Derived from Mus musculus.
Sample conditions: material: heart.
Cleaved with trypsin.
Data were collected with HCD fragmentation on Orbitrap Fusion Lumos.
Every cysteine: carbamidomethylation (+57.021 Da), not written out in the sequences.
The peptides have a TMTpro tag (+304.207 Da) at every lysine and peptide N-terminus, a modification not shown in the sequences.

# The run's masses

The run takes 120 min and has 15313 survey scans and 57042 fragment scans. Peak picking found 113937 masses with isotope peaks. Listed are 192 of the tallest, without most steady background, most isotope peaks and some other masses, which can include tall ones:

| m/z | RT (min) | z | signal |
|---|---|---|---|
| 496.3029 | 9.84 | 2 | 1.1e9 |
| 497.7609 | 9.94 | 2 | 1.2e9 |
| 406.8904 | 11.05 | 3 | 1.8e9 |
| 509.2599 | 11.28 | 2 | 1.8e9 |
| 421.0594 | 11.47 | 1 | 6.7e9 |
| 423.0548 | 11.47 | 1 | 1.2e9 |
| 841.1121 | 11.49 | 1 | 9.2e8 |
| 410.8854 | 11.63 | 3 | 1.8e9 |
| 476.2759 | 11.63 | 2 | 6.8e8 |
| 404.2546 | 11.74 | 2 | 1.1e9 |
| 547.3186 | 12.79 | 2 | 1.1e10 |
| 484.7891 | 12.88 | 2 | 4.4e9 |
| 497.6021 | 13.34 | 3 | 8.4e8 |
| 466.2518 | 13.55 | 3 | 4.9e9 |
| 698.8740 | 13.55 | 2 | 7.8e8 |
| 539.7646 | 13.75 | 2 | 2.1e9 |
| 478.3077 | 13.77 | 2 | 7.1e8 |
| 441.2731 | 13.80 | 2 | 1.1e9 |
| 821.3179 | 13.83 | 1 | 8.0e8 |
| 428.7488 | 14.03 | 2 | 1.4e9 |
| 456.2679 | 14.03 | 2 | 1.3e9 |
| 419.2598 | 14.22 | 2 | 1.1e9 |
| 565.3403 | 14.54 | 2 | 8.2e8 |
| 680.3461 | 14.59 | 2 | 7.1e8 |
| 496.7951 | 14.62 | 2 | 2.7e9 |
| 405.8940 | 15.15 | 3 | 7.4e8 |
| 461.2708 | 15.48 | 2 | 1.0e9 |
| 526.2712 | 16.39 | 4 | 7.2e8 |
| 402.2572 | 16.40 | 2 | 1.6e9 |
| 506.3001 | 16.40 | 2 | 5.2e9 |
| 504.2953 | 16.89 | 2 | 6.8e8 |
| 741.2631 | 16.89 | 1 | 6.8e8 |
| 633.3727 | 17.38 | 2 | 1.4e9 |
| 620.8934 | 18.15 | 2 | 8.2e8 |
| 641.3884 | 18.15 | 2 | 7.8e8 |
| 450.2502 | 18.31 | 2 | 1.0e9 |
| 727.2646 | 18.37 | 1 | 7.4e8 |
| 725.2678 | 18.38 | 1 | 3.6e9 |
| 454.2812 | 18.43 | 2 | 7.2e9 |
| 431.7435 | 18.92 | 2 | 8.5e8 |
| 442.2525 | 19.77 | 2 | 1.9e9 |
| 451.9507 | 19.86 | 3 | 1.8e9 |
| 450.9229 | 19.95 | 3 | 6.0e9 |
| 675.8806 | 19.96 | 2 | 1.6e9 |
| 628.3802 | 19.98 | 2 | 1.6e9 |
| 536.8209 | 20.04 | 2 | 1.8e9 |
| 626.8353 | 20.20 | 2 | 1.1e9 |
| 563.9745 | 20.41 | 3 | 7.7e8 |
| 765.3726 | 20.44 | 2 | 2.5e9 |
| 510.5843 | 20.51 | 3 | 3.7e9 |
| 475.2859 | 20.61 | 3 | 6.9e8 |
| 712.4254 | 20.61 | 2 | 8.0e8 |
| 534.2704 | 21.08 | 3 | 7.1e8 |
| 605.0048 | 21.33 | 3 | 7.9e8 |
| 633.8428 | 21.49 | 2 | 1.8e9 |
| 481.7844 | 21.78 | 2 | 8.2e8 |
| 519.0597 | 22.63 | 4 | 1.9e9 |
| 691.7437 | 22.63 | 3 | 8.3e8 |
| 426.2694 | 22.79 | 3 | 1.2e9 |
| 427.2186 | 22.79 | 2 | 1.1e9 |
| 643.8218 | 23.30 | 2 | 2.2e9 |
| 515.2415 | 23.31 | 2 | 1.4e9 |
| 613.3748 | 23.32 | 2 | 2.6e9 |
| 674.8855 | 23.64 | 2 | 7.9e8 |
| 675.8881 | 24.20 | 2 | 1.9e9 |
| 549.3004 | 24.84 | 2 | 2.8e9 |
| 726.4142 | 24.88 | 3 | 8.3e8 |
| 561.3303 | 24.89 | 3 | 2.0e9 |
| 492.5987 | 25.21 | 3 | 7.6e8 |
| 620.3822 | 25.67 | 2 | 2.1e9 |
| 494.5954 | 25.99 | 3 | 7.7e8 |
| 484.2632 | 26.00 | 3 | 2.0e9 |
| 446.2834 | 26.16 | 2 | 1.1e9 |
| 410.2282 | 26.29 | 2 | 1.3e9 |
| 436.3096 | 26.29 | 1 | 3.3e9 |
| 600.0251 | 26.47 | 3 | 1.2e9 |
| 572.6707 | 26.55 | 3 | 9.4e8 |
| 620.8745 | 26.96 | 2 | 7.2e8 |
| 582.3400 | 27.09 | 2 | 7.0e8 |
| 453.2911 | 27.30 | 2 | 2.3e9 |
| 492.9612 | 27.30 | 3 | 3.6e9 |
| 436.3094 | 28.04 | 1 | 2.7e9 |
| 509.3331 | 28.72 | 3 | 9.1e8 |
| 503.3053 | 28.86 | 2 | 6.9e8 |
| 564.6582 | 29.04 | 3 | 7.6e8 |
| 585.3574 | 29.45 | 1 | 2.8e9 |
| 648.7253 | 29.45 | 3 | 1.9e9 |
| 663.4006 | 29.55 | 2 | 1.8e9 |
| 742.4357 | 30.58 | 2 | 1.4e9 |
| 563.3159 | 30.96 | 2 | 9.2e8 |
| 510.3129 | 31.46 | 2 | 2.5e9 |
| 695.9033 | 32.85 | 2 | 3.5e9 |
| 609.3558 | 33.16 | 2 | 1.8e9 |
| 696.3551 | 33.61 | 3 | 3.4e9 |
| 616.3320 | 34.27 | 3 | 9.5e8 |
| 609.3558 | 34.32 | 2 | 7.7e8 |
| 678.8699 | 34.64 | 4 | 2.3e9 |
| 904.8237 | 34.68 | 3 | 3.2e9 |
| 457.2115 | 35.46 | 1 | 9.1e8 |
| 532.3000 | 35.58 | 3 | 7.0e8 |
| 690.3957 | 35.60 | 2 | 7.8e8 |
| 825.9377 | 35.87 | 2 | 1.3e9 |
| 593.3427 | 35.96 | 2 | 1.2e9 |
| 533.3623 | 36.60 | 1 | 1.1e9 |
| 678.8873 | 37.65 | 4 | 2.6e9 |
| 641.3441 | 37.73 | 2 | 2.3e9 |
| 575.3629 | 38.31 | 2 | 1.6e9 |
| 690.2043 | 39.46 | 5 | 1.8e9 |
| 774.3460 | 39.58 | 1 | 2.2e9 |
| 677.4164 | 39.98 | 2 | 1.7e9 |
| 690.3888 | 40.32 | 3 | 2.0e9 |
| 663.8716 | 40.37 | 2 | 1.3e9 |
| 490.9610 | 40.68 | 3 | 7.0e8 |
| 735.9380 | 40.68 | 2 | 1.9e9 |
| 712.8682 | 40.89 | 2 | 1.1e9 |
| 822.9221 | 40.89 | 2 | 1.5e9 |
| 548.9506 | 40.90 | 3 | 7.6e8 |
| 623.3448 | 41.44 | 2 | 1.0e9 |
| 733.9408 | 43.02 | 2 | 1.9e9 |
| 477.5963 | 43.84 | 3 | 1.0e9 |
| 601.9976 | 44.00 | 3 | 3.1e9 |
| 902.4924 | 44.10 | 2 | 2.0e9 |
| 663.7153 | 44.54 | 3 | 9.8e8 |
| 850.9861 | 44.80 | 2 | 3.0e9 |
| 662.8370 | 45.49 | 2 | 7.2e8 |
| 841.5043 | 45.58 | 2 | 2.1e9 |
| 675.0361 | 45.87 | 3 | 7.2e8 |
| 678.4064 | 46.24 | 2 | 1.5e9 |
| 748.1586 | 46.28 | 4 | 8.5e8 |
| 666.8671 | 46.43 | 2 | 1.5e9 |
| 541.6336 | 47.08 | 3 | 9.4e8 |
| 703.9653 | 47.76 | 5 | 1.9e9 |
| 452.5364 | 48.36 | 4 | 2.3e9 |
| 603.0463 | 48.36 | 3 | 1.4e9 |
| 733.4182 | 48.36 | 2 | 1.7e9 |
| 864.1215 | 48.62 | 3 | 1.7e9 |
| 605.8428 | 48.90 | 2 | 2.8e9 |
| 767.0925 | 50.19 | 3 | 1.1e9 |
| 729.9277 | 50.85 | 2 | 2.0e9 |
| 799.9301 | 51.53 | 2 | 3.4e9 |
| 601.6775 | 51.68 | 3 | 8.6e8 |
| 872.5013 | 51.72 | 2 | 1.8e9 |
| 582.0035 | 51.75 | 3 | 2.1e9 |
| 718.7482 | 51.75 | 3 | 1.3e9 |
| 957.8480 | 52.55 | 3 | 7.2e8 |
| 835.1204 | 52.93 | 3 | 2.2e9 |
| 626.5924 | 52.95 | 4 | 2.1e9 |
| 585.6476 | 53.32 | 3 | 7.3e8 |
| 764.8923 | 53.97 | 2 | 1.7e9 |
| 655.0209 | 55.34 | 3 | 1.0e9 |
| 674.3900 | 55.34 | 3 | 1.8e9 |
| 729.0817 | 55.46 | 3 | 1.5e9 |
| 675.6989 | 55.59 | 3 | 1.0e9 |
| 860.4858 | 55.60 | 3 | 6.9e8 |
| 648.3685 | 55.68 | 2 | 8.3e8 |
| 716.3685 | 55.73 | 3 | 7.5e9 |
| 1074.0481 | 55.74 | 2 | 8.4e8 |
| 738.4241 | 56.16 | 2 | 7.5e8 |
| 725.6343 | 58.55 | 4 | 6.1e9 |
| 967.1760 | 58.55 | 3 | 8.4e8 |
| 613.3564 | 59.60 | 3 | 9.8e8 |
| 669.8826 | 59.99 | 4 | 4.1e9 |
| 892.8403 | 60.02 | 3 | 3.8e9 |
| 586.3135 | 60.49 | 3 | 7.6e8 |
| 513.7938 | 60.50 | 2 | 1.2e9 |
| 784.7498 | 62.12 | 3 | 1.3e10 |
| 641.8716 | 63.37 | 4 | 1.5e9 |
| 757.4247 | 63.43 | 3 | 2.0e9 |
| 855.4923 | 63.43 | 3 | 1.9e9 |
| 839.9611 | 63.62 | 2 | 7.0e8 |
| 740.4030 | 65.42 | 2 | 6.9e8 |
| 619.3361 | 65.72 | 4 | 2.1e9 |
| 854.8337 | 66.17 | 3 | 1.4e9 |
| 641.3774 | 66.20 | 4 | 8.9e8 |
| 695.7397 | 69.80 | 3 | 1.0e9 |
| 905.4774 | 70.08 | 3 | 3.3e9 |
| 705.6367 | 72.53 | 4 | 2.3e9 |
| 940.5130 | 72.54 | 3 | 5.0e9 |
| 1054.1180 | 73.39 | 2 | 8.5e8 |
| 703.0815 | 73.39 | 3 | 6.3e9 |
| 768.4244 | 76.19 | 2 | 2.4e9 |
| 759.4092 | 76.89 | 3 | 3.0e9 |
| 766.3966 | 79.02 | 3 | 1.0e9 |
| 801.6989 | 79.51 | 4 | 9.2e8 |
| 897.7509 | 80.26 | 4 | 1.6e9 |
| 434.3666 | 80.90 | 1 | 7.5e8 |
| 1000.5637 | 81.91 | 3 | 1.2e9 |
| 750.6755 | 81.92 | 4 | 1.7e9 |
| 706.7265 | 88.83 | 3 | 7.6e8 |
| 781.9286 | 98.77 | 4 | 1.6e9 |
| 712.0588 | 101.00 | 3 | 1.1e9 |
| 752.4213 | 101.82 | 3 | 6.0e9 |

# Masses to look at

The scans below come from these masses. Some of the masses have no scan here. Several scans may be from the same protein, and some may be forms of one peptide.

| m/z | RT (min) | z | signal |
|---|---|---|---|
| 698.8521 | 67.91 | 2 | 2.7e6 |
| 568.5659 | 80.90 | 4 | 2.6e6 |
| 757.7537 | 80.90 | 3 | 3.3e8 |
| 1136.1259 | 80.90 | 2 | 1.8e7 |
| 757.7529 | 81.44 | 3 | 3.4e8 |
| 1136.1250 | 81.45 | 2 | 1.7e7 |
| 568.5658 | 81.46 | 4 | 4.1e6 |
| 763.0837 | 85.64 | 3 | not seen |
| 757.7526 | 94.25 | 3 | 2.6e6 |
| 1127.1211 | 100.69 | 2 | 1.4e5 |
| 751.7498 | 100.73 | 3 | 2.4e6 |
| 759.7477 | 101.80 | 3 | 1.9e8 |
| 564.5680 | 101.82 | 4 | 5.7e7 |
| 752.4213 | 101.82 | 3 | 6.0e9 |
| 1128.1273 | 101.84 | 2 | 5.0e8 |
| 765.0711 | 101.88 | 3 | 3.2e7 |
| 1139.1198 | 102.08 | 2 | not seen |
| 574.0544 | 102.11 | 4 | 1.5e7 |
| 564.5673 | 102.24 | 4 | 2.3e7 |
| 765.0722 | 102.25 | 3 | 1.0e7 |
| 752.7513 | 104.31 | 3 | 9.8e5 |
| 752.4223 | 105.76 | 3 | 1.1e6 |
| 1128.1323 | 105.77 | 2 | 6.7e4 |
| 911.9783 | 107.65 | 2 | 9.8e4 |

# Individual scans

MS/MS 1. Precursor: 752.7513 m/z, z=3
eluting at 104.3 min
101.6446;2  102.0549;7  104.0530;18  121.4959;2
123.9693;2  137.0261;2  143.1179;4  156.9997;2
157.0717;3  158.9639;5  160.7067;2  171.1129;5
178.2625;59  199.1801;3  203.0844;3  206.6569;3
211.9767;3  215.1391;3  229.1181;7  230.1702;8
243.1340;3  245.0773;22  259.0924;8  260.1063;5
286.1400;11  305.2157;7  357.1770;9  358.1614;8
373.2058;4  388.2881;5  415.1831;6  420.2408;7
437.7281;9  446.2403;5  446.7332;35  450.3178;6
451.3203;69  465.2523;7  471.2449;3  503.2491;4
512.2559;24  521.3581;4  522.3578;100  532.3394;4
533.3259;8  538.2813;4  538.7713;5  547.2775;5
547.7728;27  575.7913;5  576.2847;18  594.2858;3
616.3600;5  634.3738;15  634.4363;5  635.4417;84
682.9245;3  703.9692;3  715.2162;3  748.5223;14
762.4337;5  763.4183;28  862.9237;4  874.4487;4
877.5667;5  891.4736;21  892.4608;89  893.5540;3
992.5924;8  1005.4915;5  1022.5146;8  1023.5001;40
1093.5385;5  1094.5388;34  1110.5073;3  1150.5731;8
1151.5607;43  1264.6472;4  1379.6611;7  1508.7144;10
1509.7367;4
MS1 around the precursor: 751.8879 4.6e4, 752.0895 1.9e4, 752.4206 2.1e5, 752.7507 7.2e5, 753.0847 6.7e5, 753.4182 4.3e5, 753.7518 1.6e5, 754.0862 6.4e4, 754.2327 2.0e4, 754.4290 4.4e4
Top candidate: N[+0.9840]LTEEMAGLDEIIAK
Confidence in the match: near certain
Protein: Myosin-6 (Myh6, Q02566)
Fragment assignments:
m/z 522.3578: y2
m/z 892.4608: b5
m/z 635.4417: y3
m/z 451.3203: y1
m/z 1151.5607: b8
m/z 1023.5001: b6
m/z 1094.5388: b7
m/z 763.4183: b4
m/z 245.0773: internal DE
m/z 104.0530: imm(M)
m/z 634.3738: b3
m/z 748.5223: y4
m/z 286.1400: internal GLD
m/z 1508.7144: b11
m/z 357.1770: internal AGLD
m/z 259.0924: internal EE
m/z 992.5924: y6
m/z 358.1614: internal LDE
m/z 533.3259: b2
m/z 420.2408: b1
m/z 102.0549: imm(E)
m/z 1379.6611: b10
m/z 229.1181: internal LD
m/z 305.2157: cleaved tag
m/z 415.1831: internal GLDE
m/z 616.3600: b3-H2O
m/z 877.5667: y5
m/z 171.1129: internal GL
m/z 260.1063: internal MAG
m/z 1005.4915: b6-H2O
m/z 874.4487: b5-H2O
m/z 143.1179: internal GL-CO
m/z 1264.6472: b9
m/z 243.1340: internal EI
m/z 471.2449: internal LDEI
m/z 215.1391: internal LT
m/z 203.0844: internal MA

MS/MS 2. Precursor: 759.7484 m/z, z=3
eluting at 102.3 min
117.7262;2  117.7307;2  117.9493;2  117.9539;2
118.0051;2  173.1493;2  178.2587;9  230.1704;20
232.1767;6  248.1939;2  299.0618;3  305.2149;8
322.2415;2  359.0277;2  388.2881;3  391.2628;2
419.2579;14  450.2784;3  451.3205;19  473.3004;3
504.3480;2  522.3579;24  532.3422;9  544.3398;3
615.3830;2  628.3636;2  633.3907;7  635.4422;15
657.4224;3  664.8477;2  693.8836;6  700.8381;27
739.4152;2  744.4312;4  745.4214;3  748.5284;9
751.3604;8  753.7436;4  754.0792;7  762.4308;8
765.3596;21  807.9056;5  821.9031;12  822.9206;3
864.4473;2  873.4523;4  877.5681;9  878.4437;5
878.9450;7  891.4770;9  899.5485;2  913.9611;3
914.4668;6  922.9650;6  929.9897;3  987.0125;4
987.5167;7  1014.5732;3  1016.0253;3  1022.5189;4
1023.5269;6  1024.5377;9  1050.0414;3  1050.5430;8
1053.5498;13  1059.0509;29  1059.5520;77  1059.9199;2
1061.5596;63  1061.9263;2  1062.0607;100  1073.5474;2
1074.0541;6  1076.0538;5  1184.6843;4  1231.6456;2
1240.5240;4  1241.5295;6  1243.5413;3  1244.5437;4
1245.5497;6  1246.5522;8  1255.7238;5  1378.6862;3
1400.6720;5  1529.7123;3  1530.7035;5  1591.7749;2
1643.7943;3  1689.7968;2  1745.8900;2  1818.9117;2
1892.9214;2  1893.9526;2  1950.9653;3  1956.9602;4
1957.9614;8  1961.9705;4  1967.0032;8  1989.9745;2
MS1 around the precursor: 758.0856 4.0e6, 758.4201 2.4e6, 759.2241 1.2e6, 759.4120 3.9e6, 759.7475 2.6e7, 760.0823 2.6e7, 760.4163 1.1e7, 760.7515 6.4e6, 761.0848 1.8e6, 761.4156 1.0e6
Compared with scan 1, the neutral mass is about 20.99 Da heavier. The peaks in common include scan 1's y1, y2, y3, y4 and y5. Moved by the same mass: that scan's b10 to 1400.6720, b11 to 1529.7123.
Top candidate: NLTEEMAGLDEIIAK and a sodium ion in place of a proton (+21.982 Da), position not fixed by the fragments
Confidence in the match: very likely
Protein: Myosin-6 (Myh6, Q02566)
Fragment assignments:
m/z 522.3579: y2
m/z 451.3205: y1
m/z 635.4422: y3
m/z 419.2579: b1
m/z 891.4770: b5
m/z 877.5681: y5
m/z 532.3422: b2
m/z 748.5284: y4
m/z 305.2149: cleaved tag
m/z 762.4308: b4
m/z 754.0792: precursor-NH3+++
m/z 633.3907: b3
m/z 693.8836: y10++
m/z 1400.6720: b10
m/z 1255.7238: y9
m/z 1530.7035: b11 isotope
m/z 1184.6843: y8
m/z 1022.5189: b6
m/z 873.4523: y13++
m/z 753.7436: precursor-H2O+++
m/z 1014.5732: y6
m/z 1529.7123: b11
m/z 822.9206: y12++
m/z 929.9897: y14++
m/z 1745.8900: y13
m/z 504.3480: a2
m/z 864.4473: y13-H2O++
m/z 391.2628: a1
m/z 615.3830: b3-H2O
m/z 628.3636: y9++

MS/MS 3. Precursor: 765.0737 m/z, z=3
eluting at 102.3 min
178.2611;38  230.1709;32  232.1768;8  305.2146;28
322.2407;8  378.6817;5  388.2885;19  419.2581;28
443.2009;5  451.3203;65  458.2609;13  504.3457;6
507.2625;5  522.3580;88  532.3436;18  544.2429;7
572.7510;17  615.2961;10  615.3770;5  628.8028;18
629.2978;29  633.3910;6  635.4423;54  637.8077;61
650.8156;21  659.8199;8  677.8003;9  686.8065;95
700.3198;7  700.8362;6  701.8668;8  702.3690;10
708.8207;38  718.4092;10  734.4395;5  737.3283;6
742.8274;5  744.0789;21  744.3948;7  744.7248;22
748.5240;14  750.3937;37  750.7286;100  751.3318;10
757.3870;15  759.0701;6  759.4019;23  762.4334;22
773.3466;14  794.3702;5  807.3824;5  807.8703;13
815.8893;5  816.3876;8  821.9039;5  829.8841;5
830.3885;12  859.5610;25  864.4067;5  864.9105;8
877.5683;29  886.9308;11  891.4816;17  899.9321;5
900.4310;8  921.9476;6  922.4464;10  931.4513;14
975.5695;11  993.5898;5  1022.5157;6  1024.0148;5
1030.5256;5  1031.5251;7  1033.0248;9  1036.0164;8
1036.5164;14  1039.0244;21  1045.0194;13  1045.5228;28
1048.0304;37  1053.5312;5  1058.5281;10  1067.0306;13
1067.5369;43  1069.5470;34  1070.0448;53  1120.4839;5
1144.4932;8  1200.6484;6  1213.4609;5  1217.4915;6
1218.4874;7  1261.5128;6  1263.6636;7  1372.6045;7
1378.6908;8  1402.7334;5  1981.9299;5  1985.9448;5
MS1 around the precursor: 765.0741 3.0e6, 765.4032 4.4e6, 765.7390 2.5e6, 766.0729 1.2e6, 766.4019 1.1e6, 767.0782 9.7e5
Relative to scan 2, this peptide measures about 15.98 Da heavier. Shared peaks include that scan's b4, b5, b6, y1, y2, y3, y4 and y5. Moved by the same mass, divided by the ion's charge: that scan's y8 to 1200.6484, y10++ to 701.8668.
Top candidate: NLTEEMAGLDEIIAK plus a calcium ion in place of two protons (+37.947 Da), site not determined
Confidence in the match: very likely
Protein: Myosin-6 (Myh6, Q02566)
Fragment assignments:
m/z 522.3580: y2
m/z 451.3203: y1
m/z 635.4423: y3
m/z 877.5683: y5
m/z 305.2146: cleaved tag
m/z 419.2581: b1
m/z 859.5610: y5-H2O
m/z 759.4019: precursor-NH3+++
m/z 762.4334: b4
m/z 532.3436: b2
m/z 891.4816: b5
m/z 757.3870: y11-H2O++
m/z 748.5240: y4
m/z 702.3690: y10++ isotope
m/z 701.8668: y10++
m/z 1263.6636: b9
m/z 633.3910: b3
m/z 504.3457: a2
m/z 1200.6484: y8
m/z 759.0701: precursor-H2O+++
m/z 1022.5157: b6
m/z 615.3770: b3-H2O
m/z 734.4395: a4
m/z 507.2625: y6-NH3++
m/z 1402.7334: y10
m/z 821.9039: y12-H2O++

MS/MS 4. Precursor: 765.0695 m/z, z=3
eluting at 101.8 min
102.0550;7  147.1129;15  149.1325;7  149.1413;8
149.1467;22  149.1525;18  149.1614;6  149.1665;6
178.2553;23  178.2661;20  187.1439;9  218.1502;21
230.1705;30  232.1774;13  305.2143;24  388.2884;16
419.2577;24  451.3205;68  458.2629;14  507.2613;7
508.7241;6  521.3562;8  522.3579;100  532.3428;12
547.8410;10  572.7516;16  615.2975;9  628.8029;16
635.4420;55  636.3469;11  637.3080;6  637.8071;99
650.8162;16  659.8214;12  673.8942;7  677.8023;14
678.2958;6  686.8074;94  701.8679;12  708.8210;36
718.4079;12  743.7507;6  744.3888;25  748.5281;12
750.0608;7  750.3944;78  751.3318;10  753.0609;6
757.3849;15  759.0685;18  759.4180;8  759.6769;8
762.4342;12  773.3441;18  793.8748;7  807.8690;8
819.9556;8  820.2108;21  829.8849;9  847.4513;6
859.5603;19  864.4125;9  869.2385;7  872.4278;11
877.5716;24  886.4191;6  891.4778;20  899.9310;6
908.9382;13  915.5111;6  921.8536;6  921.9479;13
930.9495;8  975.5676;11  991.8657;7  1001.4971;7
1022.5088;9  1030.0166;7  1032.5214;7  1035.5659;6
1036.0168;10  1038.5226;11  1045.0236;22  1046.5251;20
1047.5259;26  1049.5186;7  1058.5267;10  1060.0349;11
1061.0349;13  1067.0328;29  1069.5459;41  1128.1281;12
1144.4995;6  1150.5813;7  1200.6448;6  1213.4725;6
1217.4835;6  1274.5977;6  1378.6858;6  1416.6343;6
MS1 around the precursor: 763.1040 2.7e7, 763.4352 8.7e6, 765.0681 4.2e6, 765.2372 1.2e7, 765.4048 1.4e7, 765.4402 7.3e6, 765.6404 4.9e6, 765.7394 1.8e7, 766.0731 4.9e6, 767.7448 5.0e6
Same precursor as scan 3. Recurring here: that scan's b6, y1, y2, y3, y4, y5, y8 and y10++.
Top candidate: NLTEEMAGLDEIIAK with a calcium ion in place of two protons (+37.947 Da) (unlocalised)
Confidence in the match: very likely
Protein: Myosin-6 (Myh6, Q02566)
Fragment assignments:
m/z 522.3579: y2
m/z 451.3205: y1
m/z 635.4420: y3
m/z 877.5716: y5
m/z 419.2577: b1
m/z 305.2143: cleaved tag
m/z 891.4778: b5
m/z 859.5603: y5-H2O
m/z 759.0685: precursor-H2O+++
m/z 757.3849: y11-H2O++
m/z 701.8679: y10++
m/z 748.5281: y4
m/z 762.4342: b4
m/z 532.3428: b2
m/z 636.3469: y9++
m/z 872.4278: y13-H2O++
m/z 1022.5088: b6
m/z 507.2613: y6-NH3++
m/z 102.0550: imm(E)
m/z 1150.5813: b8
m/z 1416.6343: b10
m/z 1200.6448: y8

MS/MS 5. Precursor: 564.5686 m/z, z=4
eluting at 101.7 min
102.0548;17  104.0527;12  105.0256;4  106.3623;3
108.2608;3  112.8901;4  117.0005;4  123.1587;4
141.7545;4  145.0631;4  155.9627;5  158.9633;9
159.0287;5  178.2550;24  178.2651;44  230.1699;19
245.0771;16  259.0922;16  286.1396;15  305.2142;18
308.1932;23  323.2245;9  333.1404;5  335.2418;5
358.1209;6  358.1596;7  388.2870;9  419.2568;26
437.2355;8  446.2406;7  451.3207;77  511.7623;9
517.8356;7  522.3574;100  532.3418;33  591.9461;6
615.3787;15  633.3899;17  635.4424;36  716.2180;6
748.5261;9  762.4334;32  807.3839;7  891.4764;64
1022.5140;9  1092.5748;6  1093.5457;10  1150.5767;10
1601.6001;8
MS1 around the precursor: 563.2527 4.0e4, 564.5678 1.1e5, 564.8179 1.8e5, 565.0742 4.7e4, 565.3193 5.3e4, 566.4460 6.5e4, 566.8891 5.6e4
Relative to scan 1, the neutral mass is about 0.99 Da lighter. The peaks in common include that scan's y1, y2, y3 and y4. Moved by the same mass: scan 1's b1 to 419.2568, b2 to 532.3418, b3 to 633.3899, b4 to 762.4334, b5 to 891.4764.
Top candidate: NLTEEMAGLDEIIAK
Confidence in the match: near certain
Protein: Myosin-6 (Myh6, Q02566)
Fragment assignments:
m/z 522.3574: y2
m/z 451.3207: y1
m/z 891.4764: b5
m/z 635.4424: y3
m/z 532.3418: b2
m/z 762.4334: b4
m/z 419.2568: b1
m/z 305.2142: cleaved tag
m/z 633.3899: b3
m/z 102.0548: imm(E)
m/z 245.0771: internal DE
m/z 259.0922: internal EE
m/z 286.1396: internal GLD
m/z 615.3787: b3-H2O
m/z 104.0527: imm(M)
m/z 1093.5457: b7
m/z 1150.5767: b8
m/z 1022.5140: b6
m/z 748.5261: y4
m/z 358.1596: internal LDE

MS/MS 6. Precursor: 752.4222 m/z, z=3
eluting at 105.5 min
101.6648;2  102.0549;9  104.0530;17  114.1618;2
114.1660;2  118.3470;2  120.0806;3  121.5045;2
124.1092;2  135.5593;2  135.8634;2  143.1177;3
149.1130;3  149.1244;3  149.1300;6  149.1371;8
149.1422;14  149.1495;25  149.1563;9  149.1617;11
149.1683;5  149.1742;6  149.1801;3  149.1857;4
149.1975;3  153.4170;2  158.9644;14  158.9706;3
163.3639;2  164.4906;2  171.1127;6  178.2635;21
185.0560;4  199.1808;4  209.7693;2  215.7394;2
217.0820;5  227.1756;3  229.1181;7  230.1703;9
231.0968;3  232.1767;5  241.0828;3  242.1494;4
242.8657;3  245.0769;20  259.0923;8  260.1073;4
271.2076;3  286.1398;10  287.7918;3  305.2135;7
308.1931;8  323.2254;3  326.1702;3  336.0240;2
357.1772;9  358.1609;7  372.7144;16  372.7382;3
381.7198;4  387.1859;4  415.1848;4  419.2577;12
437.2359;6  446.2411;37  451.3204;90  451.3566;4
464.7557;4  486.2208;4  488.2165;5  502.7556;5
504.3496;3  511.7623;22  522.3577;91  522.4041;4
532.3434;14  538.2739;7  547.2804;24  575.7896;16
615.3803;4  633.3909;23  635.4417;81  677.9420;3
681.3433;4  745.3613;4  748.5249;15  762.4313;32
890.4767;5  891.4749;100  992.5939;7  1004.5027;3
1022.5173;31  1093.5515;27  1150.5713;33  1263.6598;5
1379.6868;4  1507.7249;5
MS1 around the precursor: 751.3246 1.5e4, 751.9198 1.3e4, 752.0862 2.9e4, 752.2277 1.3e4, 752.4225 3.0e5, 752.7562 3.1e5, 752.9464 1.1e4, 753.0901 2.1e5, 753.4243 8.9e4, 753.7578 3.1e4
Same neutral mass as scan 5, in a different charge state, but 4 min later. Shared peaks include that scan's b5, b6, b7, b8, y1, y2, y3 and y4.
Top candidate: NLTEEMAGLDEIIAK
Confidence in the match: near certain
Protein: Myosin-6 (Myh6, Q02566)
Fragment assignments:
m/z 891.4749: b5
m/z 522.3577: y2
m/z 451.3204: y1
m/z 635.4417: y3
m/z 1150.5713: b8
m/z 762.4313: b4
m/z 1022.5173: b6
m/z 1093.5515: b7
m/z 633.3909: b3
m/z 245.0769: internal DE
m/z 104.0530: imm(M)
m/z 748.5249: y4
m/z 532.3434: b2
m/z 419.2577: b1
m/z 286.1398: internal GLD
m/z 357.1772: internal AGLD
m/z 102.0549: imm(E)
m/z 259.0923: internal EE
m/z 305.2135: cleaved tag
m/z 992.5939: y6
m/z 229.1181: internal LD
m/z 358.1609: internal LDE
m/z 171.1127: internal GL
m/z 1263.6598: b9
m/z 217.0820: internal DE-CO
m/z 1507.7249: b11
m/z 415.1848: internal GLDE
m/z 260.1073: internal MAG
m/z 199.1808: internal II-CO
m/z 242.1494: internal AGL
m/z 615.3803: b3-H2O
m/z 143.1177: internal GL-CO
m/z 1004.5027: b6-H2O
m/z 231.0968: internal TE
m/z 504.3496: a2
m/z 227.1756: internal II
m/z 241.0828: internal EE-H2O

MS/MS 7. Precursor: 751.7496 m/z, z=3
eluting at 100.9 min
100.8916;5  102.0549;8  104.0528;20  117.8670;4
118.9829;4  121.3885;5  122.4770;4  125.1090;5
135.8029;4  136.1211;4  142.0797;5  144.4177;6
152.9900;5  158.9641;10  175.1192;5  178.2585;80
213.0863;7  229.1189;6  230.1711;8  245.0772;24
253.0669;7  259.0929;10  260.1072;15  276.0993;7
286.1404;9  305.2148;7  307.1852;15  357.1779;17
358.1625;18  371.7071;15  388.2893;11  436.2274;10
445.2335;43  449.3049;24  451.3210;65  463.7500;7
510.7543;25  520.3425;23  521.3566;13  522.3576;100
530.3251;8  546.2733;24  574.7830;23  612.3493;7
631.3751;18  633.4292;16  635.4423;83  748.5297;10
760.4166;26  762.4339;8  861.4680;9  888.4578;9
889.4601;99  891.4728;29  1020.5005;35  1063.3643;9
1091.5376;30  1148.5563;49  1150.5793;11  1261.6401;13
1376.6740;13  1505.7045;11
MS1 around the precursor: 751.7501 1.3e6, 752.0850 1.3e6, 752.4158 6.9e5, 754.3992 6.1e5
Relative to scan 6, this peptide measures about 2.02 Da lighter. The peaks in common include that scan's b4, y1, y2, y3 and y4. Shifted by that mass: that scan's b6 to 1020.5005, b7 to 1091.5376, b8 to 1148.5563, b9 to 1261.6401, b11 to 1505.7045.
Top candidate: NLTEE[-18.0106]M[+15.9949]AGLDEIIAK
Confidence in the match: very likely
Protein: Myosin-6 (Myh6, Q02566)
Fragment assignments:
m/z 522.3576: y2
m/z 635.4423: y3
m/z 451.3210: y1
m/z 1148.5563: b8
m/z 1020.5005: b6
m/z 1091.5376: b7
m/z 104.0528: imm(M)
m/z 358.1625: internal LDE
m/z 357.1779: internal AGLD
m/z 1376.6740: b10
m/z 1261.6401: b9
m/z 1505.7045: b11
m/z 748.5297: y4
m/z 286.1404: internal GLD
m/z 102.0549: imm(E)
m/z 762.4339: b4
m/z 305.2148: cleaved tag
m/z 276.0993: internal M[+15.9949]AG

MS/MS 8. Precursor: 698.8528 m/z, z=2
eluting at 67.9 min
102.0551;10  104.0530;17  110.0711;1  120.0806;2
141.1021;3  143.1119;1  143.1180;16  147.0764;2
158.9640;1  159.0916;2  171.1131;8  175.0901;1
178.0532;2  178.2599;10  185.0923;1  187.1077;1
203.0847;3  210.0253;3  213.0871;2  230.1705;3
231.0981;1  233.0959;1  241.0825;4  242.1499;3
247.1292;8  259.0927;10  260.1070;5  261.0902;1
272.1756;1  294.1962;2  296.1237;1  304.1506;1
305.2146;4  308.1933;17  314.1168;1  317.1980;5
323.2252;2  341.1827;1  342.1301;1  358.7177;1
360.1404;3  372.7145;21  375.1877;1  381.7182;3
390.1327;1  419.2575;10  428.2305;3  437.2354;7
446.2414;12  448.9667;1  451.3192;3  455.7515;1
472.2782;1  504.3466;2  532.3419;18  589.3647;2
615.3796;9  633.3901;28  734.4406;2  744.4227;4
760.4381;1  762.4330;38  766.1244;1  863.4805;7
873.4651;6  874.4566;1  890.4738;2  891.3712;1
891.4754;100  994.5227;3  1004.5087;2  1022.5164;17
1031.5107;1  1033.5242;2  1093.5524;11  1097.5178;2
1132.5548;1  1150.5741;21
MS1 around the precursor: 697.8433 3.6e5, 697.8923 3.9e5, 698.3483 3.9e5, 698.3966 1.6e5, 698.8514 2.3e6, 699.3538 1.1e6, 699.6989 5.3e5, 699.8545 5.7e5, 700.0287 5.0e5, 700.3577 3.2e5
Relative to scan 6, this peptide measures about 858.55 Da lighter. The peaks in common include that scan's b1, b2, b3, b4, b5, b6, b7 and b8.
Top candidate: NLTEEMAGLD
Confidence in the match: near certain
Protein: Myosin-6 (Myh6, Q02566) (or a close relative)
Fragment assignments:
m/z 891.4754: b5
m/z 762.4330: b4
m/z 633.3901: b3
m/z 1150.5741: b8
m/z 532.3419: b2
m/z 1022.5164: b6
m/z 104.0530: imm(M)
m/z 143.1180: internal GL-CO
m/z 1093.5524: b7
m/z 259.0927: internal EE
m/z 419.2575: b1
m/z 102.0551: imm(E)
m/z 615.3796: b3-H2O
m/z 171.1131: internal GL
m/z 247.1292: y2
m/z 863.4805: a5
m/z 873.4651: b5-H2O
m/z 260.1070: internal MAG
m/z 744.4227: b4-H2O
m/z 305.2146: cleaved tag
m/z 241.0825: internal EE-H2O
m/z 360.1404: internal TEE
m/z 994.5227: a6
m/z 242.1499: internal AGL
m/z 203.0847: internal MA
m/z 1004.5087: b6-H2O
m/z 734.4406: a4
m/z 213.0871: internal TE-H2O
m/z 504.3466: a2
m/z 231.0981: internal TE
m/z 342.1301: internal TEE-H2O
m/z 1132.5548: b8-H2O
m/z 304.1506: y3
m/z 175.0901: internal MA-CO
m/z 233.0959: internal EM-CO
m/z 261.0902: internal EM
m/z 375.1877: y4
m/z 390.1327: internal EEM
m/z 874.4566: b5-NH3

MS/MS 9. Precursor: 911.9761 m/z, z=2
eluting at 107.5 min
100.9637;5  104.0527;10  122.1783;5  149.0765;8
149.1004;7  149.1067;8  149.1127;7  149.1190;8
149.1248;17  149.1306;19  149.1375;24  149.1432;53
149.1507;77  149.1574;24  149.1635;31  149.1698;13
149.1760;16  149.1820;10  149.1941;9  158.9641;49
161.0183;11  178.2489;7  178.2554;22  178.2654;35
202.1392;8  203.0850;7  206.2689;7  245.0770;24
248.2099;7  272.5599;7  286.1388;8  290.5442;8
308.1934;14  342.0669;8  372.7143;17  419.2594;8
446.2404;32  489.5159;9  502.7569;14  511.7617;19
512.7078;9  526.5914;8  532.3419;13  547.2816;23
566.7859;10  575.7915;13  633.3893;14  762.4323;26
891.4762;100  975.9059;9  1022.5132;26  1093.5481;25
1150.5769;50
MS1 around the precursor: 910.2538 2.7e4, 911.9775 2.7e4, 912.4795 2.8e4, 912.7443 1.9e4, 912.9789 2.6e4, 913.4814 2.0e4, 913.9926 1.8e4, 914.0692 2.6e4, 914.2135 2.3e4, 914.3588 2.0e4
Compared with scan 8, the neutral mass is about 426.25 Da heavier. Shared peaks include scan 8's b1, b2, b3, b4, b5, b6, b7 and b8.
Top candidate: NLTEEMAGLDEIIA
Confidence in the match: near certain
Protein: Myosin-6 (Myh6, Q02566)
Fragment assignments:
m/z 891.4762: b5
m/z 1150.5769: b8
m/z 1022.5132: b6
m/z 762.4323: b4
m/z 1093.5481: b7
m/z 633.3893: b3
m/z 532.3419: b2
m/z 104.0527: imm(M)
m/z 286.1388: internal GLD
m/z 419.2594: b1

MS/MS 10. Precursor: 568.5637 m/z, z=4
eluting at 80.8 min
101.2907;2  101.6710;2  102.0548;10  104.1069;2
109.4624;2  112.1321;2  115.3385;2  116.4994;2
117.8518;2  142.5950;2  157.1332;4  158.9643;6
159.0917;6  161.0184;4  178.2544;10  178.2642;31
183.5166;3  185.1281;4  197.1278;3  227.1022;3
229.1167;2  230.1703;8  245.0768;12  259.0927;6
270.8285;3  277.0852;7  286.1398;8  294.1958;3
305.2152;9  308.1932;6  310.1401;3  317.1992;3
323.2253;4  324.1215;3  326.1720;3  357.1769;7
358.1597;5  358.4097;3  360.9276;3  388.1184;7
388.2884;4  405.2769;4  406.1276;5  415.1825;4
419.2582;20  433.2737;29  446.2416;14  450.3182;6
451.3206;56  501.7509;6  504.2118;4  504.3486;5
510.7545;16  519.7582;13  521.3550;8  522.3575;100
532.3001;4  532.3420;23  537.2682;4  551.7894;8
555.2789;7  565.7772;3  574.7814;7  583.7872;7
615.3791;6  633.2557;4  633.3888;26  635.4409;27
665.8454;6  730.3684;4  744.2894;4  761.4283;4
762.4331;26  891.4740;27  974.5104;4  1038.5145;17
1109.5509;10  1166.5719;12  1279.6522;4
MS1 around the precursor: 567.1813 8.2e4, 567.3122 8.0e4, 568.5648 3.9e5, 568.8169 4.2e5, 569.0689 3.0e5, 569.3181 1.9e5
Relative to scan 5, the neutral mass is about 15.98 Da heavier. Shared peaks include that scan's b1, b2, b3, b4, b5, y1, y2 and y3. Moved by the same mass: that scan's b6 to 1038.5145, b7 to 1109.5509, b8 to 1166.5719.
Top candidate: NLTEEM[+15.9949]AGLDEIIAK
Confidence in the match: very likely
Protein: Myosin-6 (Myh6, Q02566)
Fragment assignments:
m/z 522.3575: y2
m/z 451.3206: y1
m/z 891.4740: b5
m/z 635.4409: y3
m/z 633.3888: b3
m/z 762.4331: b4
m/z 532.3420: b2
m/z 419.2582: b1
m/z 1038.5145: b6
m/z 245.0768: internal DE
m/z 1166.5719: b8
m/z 1109.5509: b7
m/z 102.0548: imm(E)
m/z 305.2152: cleaved tag
m/z 286.1398: internal GLD
m/z 277.0852: internal EM[+15.9949]
m/z 388.1184: internal EEM[+15.9949]-H2O
m/z 357.1769: internal AGLD
m/z 615.3791: b3-H2O
m/z 259.0927: internal EE
m/z 358.1597: internal LDE
m/z 406.1276: internal EEM[+15.9949]
m/z 504.3486: a2
m/z 157.1332: internal IA-CO
m/z 415.1825: internal GLDE
m/z 1279.6522: b9
m/z 974.5104: b6-CH4SO
m/z 185.1281: internal IA
m/z 229.1167: internal LD

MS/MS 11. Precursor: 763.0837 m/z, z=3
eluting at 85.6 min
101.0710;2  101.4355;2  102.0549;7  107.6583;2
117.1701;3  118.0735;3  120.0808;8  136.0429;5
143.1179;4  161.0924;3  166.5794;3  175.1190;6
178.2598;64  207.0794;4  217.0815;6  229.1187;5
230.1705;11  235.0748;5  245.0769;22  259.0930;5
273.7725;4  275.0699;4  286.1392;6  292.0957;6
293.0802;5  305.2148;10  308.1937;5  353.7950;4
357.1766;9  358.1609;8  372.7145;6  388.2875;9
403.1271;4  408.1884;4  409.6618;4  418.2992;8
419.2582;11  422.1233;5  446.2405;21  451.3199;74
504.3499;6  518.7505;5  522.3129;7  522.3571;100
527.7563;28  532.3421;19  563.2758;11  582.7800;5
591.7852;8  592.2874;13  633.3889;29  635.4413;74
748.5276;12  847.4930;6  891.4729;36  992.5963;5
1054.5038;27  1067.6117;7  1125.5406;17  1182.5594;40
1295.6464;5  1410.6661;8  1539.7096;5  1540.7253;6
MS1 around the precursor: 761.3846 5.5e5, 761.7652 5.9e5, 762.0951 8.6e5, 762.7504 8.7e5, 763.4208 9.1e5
Compared with scan 5, the neutral mass is about 31.98 Da heavier. Recurring here: scan 5's b1, b2, b3, b5, y1, y2, y3 and y4. Moved by the same mass: that scan's b6 to 1054.5038, b7 to 1125.5406, b8 to 1182.5594.
Top candidate: NLTEEM[+31.9898]AGLDEIIAK
Confidence in the match: very likely
Protein: Myosin-6 (Myh6, Q02566)
Fragment assignments:
m/z 522.3571: y2
m/z 635.4413: y3
m/z 451.3199: y1
m/z 1182.5594: b8
m/z 891.4729: b5
m/z 633.3889: b3
m/z 1054.5038: b6
m/z 245.0769: internal DE
m/z 532.3421: b2
m/z 1125.5406: b7
m/z 748.5276: y4
m/z 419.2582: b1
m/z 305.2148: cleaved tag
m/z 357.1766: internal AGLD
m/z 358.1609: internal LDE
m/z 1410.6661: b10
m/z 102.0549: imm(E)
m/z 1540.7253: b11 isotope
m/z 286.1392: internal GLD
m/z 217.0815: internal DE-CO
m/z 504.3499: a2
m/z 292.0957: internal M[+31.9898]AG
m/z 259.0930: internal EE
m/z 1295.6464: b9
m/z 235.0748: internal M[+31.9898]A
m/z 229.1187: internal LD
m/z 293.0802: internal EM[+31.9898]
m/z 422.1233: internal EEM[+31.9898]
m/z 1539.7096: b11
m/z 992.5963: y6
m/z 275.0699: internal EM[+31.9898]-H2O
m/z 207.0794: internal M[+31.9898]A-CO

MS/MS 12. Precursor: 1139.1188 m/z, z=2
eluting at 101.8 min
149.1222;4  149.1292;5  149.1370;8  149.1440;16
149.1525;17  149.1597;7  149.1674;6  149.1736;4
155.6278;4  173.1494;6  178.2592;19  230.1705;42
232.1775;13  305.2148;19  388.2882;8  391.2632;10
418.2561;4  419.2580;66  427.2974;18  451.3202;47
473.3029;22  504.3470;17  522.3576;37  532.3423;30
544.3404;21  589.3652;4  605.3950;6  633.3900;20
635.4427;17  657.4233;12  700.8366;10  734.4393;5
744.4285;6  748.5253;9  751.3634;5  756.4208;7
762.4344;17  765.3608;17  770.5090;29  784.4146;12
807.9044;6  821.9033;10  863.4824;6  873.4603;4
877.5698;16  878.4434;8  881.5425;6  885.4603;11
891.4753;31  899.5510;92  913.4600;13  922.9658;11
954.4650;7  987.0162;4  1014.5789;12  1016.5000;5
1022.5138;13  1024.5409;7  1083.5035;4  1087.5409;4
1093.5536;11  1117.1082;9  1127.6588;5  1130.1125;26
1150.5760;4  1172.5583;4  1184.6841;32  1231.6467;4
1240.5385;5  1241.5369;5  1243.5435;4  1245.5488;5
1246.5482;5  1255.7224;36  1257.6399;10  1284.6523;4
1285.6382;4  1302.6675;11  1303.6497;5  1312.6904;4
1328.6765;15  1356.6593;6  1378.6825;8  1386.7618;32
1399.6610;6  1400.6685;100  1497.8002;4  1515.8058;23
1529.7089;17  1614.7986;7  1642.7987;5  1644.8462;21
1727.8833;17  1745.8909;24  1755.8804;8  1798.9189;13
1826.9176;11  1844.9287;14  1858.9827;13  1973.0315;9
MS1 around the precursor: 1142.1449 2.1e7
The same neutral mass as scan 2, in a different charge state. Recurring here: scan 2's y2, y3, y4, y5, y6, y8, y9 and y13.
Top candidate: NLTEEMAGLDEIIAK with a sodium ion in place of a proton (+21.982 Da); the site is not settled
Confidence in the match: very likely
Protein: Myosin-6 (Myh6, Q02566)
Fragment assignments:
m/z 1400.6685: b10
m/z 419.2580: b1
m/z 451.3202: y1
m/z 522.3576: y2
m/z 1255.7224: y9
m/z 1184.6841: y8
m/z 1386.7618: y10
m/z 891.4753: b5
m/z 532.3423: b2
m/z 1130.1125: precursor-H2O++
m/z 1745.8909: y13
m/z 1515.8058: y11
m/z 1644.8462: y12
m/z 633.3900: b3
m/z 305.2148: cleaved tag
m/z 762.4344: b4
m/z 635.4427: y3
m/z 1529.7089: b11
m/z 1727.8833: y13-H2O
m/z 504.3470: a2
m/z 877.5698: y5
m/z 1858.9827: y14
m/z 1798.9189: a14
m/z 1022.5138: b6
m/z 1014.5789: y6
m/z 1093.5536: b7
m/z 1826.9176: b14
m/z 391.2632: a1
m/z 748.5253: y4
m/z 1755.8804: b13
m/z 1614.7986: a12
m/z 605.3950: a3
m/z 744.4285: b4-H2O
m/z 863.4824: a5
m/z 1642.7987: b12
m/z 734.4393: a4
m/z 1127.6588: y7
m/z 1150.5760: b8
m/z 1497.8002: y11-H2O

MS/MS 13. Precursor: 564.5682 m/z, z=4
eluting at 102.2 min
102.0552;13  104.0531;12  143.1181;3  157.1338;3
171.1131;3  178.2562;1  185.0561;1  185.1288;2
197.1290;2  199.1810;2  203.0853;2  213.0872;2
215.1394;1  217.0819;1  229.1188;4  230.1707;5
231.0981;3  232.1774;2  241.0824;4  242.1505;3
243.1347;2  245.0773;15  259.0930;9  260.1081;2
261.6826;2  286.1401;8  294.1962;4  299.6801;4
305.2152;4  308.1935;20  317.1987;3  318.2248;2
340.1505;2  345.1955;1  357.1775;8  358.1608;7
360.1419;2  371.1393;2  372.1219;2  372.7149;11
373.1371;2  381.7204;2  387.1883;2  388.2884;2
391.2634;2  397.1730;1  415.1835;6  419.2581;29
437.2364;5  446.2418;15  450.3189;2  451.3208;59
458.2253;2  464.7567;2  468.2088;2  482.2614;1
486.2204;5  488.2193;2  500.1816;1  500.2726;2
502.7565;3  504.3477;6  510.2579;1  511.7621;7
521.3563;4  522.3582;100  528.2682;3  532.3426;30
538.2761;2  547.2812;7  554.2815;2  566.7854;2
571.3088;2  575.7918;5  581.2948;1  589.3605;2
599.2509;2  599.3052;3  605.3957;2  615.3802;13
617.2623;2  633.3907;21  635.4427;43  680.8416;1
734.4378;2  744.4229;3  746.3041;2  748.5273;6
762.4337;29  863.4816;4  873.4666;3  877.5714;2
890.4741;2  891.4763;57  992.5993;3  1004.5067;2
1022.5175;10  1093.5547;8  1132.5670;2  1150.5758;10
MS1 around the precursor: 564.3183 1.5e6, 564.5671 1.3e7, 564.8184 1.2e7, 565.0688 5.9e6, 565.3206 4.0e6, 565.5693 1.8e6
Same neutral mass as scan 6, at another charge, but 3 min earlier. The peaks in common include scan 6's b6, b7, b8, y1, y2, y3, y4 and y6.
Top candidate: NLTEEMAGLDEIIAK
Confidence in the match: near certain
Protein: Myosin-6 (Myh6, Q02566)
Fragment assignments:
m/z 522.3582: y2
m/z 451.3208: y1
m/z 891.4763: b5
m/z 635.4427: y3
m/z 532.3426: b2
m/z 762.4337: b4
m/z 419.2581: b1
m/z 633.3907: b3
m/z 245.0773: internal DE
m/z 615.3802: b3-H2O
m/z 102.0552: imm(E)
m/z 104.0531: imm(M)
m/z 1022.5175: b6
m/z 1150.5758: b8
m/z 259.0930: internal EE
m/z 286.1401: internal GLD
m/z 1093.5547: b7
m/z 357.1775: internal AGLD
m/z 358.1608: internal LDE
m/z 415.1835: internal GLDE
m/z 504.3477: a2
m/z 748.5273: y4
m/z 305.2152: cleaved tag
m/z 241.0824: internal EE-H2O
m/z 863.4816: a5
m/z 229.1188: internal LD
m/z 171.1131: internal GL
m/z 157.1338: internal IA-CO
m/z 143.1181: internal GL-CO
m/z 873.4666: b5-H2O
m/z 231.0981: internal TE
m/z 744.4229: b4-H2O
m/z 242.1505: internal AGL
m/z 992.5993: y6
m/z 185.1288: internal IA
m/z 260.1081: internal MAG
m/z 1132.5670: b8-H2O
m/z 734.4378: a4
m/z 213.0872: internal TE-H2O
m/z 1004.5067: b6-H2O
m/z 360.1419: internal TEE
m/z 203.0853: internal MA
m/z 261.6826: y2++
m/z 877.5714: y5
m/z 197.1290: internal LT-H2O
m/z 605.3957: a3
m/z 318.2248: y3++
m/z 243.1347: internal EI
m/z 340.1505: internal LDE-H2O
m/z 391.2634: a1
m/z 217.0819: internal DE-CO
m/z 215.1394: internal LT

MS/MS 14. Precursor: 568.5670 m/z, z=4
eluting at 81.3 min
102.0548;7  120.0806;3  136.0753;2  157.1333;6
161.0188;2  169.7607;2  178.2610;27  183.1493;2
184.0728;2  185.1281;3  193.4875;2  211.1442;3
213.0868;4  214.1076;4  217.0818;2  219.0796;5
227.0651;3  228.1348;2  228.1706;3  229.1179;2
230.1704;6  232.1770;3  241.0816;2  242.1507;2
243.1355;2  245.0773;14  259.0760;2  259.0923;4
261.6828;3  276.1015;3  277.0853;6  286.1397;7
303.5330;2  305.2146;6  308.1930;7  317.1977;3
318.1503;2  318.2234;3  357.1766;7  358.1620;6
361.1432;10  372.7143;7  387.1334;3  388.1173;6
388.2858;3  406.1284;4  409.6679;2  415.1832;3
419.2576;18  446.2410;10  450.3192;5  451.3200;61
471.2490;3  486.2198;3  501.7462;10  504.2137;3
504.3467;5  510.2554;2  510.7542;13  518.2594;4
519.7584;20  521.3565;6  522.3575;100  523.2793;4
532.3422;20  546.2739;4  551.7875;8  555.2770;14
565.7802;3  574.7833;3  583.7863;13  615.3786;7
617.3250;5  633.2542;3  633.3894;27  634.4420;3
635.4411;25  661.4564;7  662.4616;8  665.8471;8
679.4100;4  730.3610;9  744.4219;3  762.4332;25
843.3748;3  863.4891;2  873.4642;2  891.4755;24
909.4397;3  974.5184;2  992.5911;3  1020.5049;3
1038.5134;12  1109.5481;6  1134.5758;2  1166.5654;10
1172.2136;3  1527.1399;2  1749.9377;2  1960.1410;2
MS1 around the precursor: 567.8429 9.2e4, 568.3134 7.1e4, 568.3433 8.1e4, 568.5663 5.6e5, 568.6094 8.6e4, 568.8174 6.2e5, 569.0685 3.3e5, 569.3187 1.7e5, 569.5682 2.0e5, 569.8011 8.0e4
The same precursor as scan 10. Shared peaks include scan 10's b4, b5, b6, b7, b8, y1, y2 and y3.
Top candidate: NLTEEM[+15.9949]AGLDEIIAK
Confidence in the match: near certain
Protein: Myosin-6 (Myh6, Q02566)
Fragment assignments:
m/z 522.3575: y2
m/z 451.3200: y1
m/z 633.3894: b3
m/z 762.4332: b4
m/z 635.4411: y3
m/z 891.4755: b5
m/z 532.3422: b2
m/z 419.2576: b1
m/z 245.0773: internal DE
m/z 1038.5134: b6
m/z 1166.5654: b8
m/z 102.0548: imm(E)
m/z 357.1766: internal AGLD
m/z 615.3786: b3-H2O
m/z 286.1397: internal GLD
m/z 277.0853: internal EM[+15.9949]
m/z 1109.5481: b7
m/z 305.2146: cleaved tag
m/z 358.1620: internal LDE
m/z 157.1333: internal IA-CO
m/z 388.1173: internal EEM[+15.9949]-H2O
m/z 219.0796: internal M[+15.9949]A
m/z 504.3467: a2
m/z 259.0923: internal EE
m/z 406.1284: internal EEM[+15.9949]
m/z 415.1832: internal GLDE
m/z 261.6828: y2++
m/z 276.1015: internal M[+15.9949]AG
m/z 185.1281: internal IA
m/z 1020.5049: b6-H2O
m/z 318.2234: y3++
m/z 471.2490: internal LDEI
m/z 227.0651: internal DE-H2O
m/z 744.4219: b4-H2O
m/z 992.5911: y6
m/z 217.0818: internal DE-CO
m/z 974.5184: b6-CH4SO
m/z 229.1179: internal LD
m/z 873.4642: b5-H2O
m/z 241.0816: internal EE-H2O
m/z 242.1507: internal AGL
m/z 259.0760: internal EM[+15.9949]-H2O
m/z 243.1355: internal EI

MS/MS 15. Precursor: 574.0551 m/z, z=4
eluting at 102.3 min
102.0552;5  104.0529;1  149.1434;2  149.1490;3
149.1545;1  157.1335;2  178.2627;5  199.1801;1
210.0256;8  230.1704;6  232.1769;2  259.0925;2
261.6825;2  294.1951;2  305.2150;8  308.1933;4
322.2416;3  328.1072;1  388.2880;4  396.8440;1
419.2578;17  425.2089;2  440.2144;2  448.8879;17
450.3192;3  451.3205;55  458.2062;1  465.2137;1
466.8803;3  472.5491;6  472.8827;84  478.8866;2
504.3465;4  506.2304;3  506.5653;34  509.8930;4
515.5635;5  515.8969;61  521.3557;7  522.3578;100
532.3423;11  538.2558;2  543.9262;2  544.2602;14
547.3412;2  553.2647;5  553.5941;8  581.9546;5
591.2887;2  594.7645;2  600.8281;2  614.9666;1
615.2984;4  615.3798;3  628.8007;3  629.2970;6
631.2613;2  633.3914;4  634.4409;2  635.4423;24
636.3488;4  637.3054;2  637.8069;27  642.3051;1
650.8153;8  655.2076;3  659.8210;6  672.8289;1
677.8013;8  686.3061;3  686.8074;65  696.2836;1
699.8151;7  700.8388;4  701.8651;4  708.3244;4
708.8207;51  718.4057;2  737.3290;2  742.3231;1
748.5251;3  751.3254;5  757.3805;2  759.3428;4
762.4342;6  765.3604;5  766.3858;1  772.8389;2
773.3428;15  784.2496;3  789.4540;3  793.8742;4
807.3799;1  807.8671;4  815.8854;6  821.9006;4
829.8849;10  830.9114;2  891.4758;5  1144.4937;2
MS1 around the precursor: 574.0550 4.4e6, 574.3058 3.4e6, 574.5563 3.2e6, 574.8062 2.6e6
The same neutral mass as scan 4, in a different charge state and at about the same time. Shared peaks include scan 4's b4, b5, y1, y2, y3, y4, y9++ and y10++.
Top candidate: NLTEEMAGLDEIIAK with a calcium ion in place of two protons (+37.947 Da) (unlocalised)
Confidence in the match: very likely
Protein: Myosin-6 (Myh6, Q02566)
Fragment assignments:
m/z 522.3578: y2
m/z 451.3205: y1
m/z 635.4423: y3
m/z 419.2578: b1
m/z 532.3423: b2
m/z 305.2150: cleaved tag
m/z 762.4342: b4
m/z 891.4758: b5
m/z 102.0552: imm(E)
m/z 821.9006: y12-H2O++
m/z 701.8651: y10++
m/z 636.3488: y9++
m/z 633.3914: b3
m/z 504.3465: a2
m/z 615.3798: b3-H2O
m/z 748.5251: y4
m/z 261.6825: y2++
m/z 830.9114: y12++
m/z 757.3805: y11-H2O++
m/z 600.8281: y8++
m/z 766.3858: y11++
m/z 104.0529: imm(M)

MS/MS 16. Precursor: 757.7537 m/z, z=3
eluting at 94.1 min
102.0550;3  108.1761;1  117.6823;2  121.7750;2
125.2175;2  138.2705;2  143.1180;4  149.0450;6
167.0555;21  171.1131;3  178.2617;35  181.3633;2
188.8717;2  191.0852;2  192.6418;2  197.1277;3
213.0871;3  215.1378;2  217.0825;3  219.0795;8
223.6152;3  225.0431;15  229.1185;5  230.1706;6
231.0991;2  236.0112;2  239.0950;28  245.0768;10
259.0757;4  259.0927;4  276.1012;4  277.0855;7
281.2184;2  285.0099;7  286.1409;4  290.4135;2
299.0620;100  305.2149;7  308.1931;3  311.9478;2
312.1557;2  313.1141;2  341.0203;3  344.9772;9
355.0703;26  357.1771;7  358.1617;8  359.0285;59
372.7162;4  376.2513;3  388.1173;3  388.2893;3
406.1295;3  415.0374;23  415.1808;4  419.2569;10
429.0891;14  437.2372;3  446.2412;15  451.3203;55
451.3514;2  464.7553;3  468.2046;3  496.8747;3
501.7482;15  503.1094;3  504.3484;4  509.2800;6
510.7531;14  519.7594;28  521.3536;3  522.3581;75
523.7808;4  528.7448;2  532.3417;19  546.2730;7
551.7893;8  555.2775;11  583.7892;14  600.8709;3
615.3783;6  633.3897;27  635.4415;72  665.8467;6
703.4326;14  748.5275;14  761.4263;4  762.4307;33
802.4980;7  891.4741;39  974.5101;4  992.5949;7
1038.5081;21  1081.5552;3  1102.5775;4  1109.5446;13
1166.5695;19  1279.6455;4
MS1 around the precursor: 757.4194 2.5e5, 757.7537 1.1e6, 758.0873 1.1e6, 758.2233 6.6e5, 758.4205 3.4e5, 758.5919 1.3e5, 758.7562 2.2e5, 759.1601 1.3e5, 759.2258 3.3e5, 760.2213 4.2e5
The same neutral mass as scan 14, at another charge, but 13 min later. Shared peaks include scan 14's b5, b6, b7, b8, y1, y2, y3 and y6.
Top candidate: NLTEEM[+15.9949]AGLDEIIAK
Confidence in the match: near certain
Protein: Myosin-6 (Myh6, Q02566)
Fragment assignments:
m/z 522.3581: y2
m/z 635.4415: y3
m/z 451.3203: y1
m/z 891.4741: b5
m/z 762.4307: b4
m/z 633.3897: b3
m/z 1038.5081: b6
m/z 532.3417: b2
m/z 1166.5695: b8
m/z 748.5275: y4
m/z 1109.5446: b7
m/z 419.2569: b1
m/z 358.1617: internal LDE
m/z 357.1771: internal AGLD
m/z 305.2149: cleaved tag
m/z 992.5949: y6
m/z 615.3783: b3-H2O
m/z 974.5101: b6-CH4SO
m/z 276.1012: internal M[+15.9949]AG
m/z 1279.6455: b9
m/z 415.1808: internal GLDE
m/z 1102.5775: b8-CH4SO
m/z 504.3484: a2
m/z 286.1409: internal GLD
m/z 406.1295: internal EEM[+15.9949]
m/z 102.0550: imm(E)
m/z 1081.5552: a7
m/z 388.1173: internal EEM[+15.9949]-H2O

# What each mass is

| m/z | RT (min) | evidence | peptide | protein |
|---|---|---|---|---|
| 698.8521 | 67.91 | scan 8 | NLTEEMAGLD | Myh6 (or a close relative) |
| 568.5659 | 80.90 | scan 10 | NLTEEM[+15.9949]AGLDEIIAK | Myh6 |
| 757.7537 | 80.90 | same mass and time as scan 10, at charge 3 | NLTEEM[+15.9949]AGLDEIIAK | Myh6 |
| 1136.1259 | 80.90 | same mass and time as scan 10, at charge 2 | NLTEEM[+15.9949]AGLDEIIAK | Myh6 |
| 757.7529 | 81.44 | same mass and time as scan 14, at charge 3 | NLTEEM[+15.9949]AGLDEIIAK | Myh6 |
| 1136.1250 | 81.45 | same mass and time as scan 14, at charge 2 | NLTEEM[+15.9949]AGLDEIIAK | Myh6 |
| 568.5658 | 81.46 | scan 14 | NLTEEM[+15.9949]AGLDEIIAK | Myh6 |
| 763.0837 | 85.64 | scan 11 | NLTEEM[+31.9898]AGLDEIIAK | Myh6 |
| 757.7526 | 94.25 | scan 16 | NLTEEM[+15.9949]AGLDEIIAK | Myh6 |
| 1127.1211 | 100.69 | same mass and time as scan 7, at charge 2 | NLTEE[-18.0106]M[+15.9949]AGLDEIIAK | Myh6 |
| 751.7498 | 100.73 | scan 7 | NLTEE[-18.0106]M[+15.9949]AGLDEIIAK | Myh6 |
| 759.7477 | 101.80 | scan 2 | NLTEEMAGLDEIIAK with a sodium ion in place of a proton (+21.982 Da) (unlocalised) | Myh6 |
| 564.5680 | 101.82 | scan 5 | NLTEEMAGLDEIIAK | Myh6 |
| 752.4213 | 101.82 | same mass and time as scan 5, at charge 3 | NLTEEMAGLDEIIAK | Myh6 |
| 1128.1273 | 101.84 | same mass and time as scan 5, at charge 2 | NLTEEMAGLDEIIAK | Myh6 |
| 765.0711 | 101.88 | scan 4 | NLTEEMAGLDEIIAK with a calcium ion in place of two protons (+37.947 Da); the site is not settled | Myh6 |
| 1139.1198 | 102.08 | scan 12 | NLTEEMAGLDEIIAK with a sodium ion in place of a proton (+21.982 Da) (unlocalised) | Myh6 |
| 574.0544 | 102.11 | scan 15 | NLTEEMAGLDEIIAK with a calcium ion in place of two protons (+37.947 Da); the site is not settled | Myh6 |
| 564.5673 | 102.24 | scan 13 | NLTEEMAGLDEIIAK | Myh6 |
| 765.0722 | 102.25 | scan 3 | NLTEEMAGLDEIIAK with a calcium ion in place of two protons (+37.947 Da) (unlocalised) | Myh6 |
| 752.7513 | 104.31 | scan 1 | N[+0.9840]LTEEMAGLDEIIAK | Myh6 |
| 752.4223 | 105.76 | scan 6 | NLTEEMAGLDEIIAK | Myh6 |
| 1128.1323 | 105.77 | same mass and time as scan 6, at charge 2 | NLTEEMAGLDEIIAK | Myh6 |
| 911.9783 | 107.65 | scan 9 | NLTEEMAGLDEIIA | Myh6 |

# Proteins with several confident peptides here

- Scans 1, 2, 3, 4, 5, 6, 7, 8, 9, 10, 11, 12, 13, 14, 15 and 16: 3 peptides of Myosin-6 (Myh6, Q02566). These scans cover residues 979-993 of its 1938 residues. 1 of the peptides could also come from a close relative.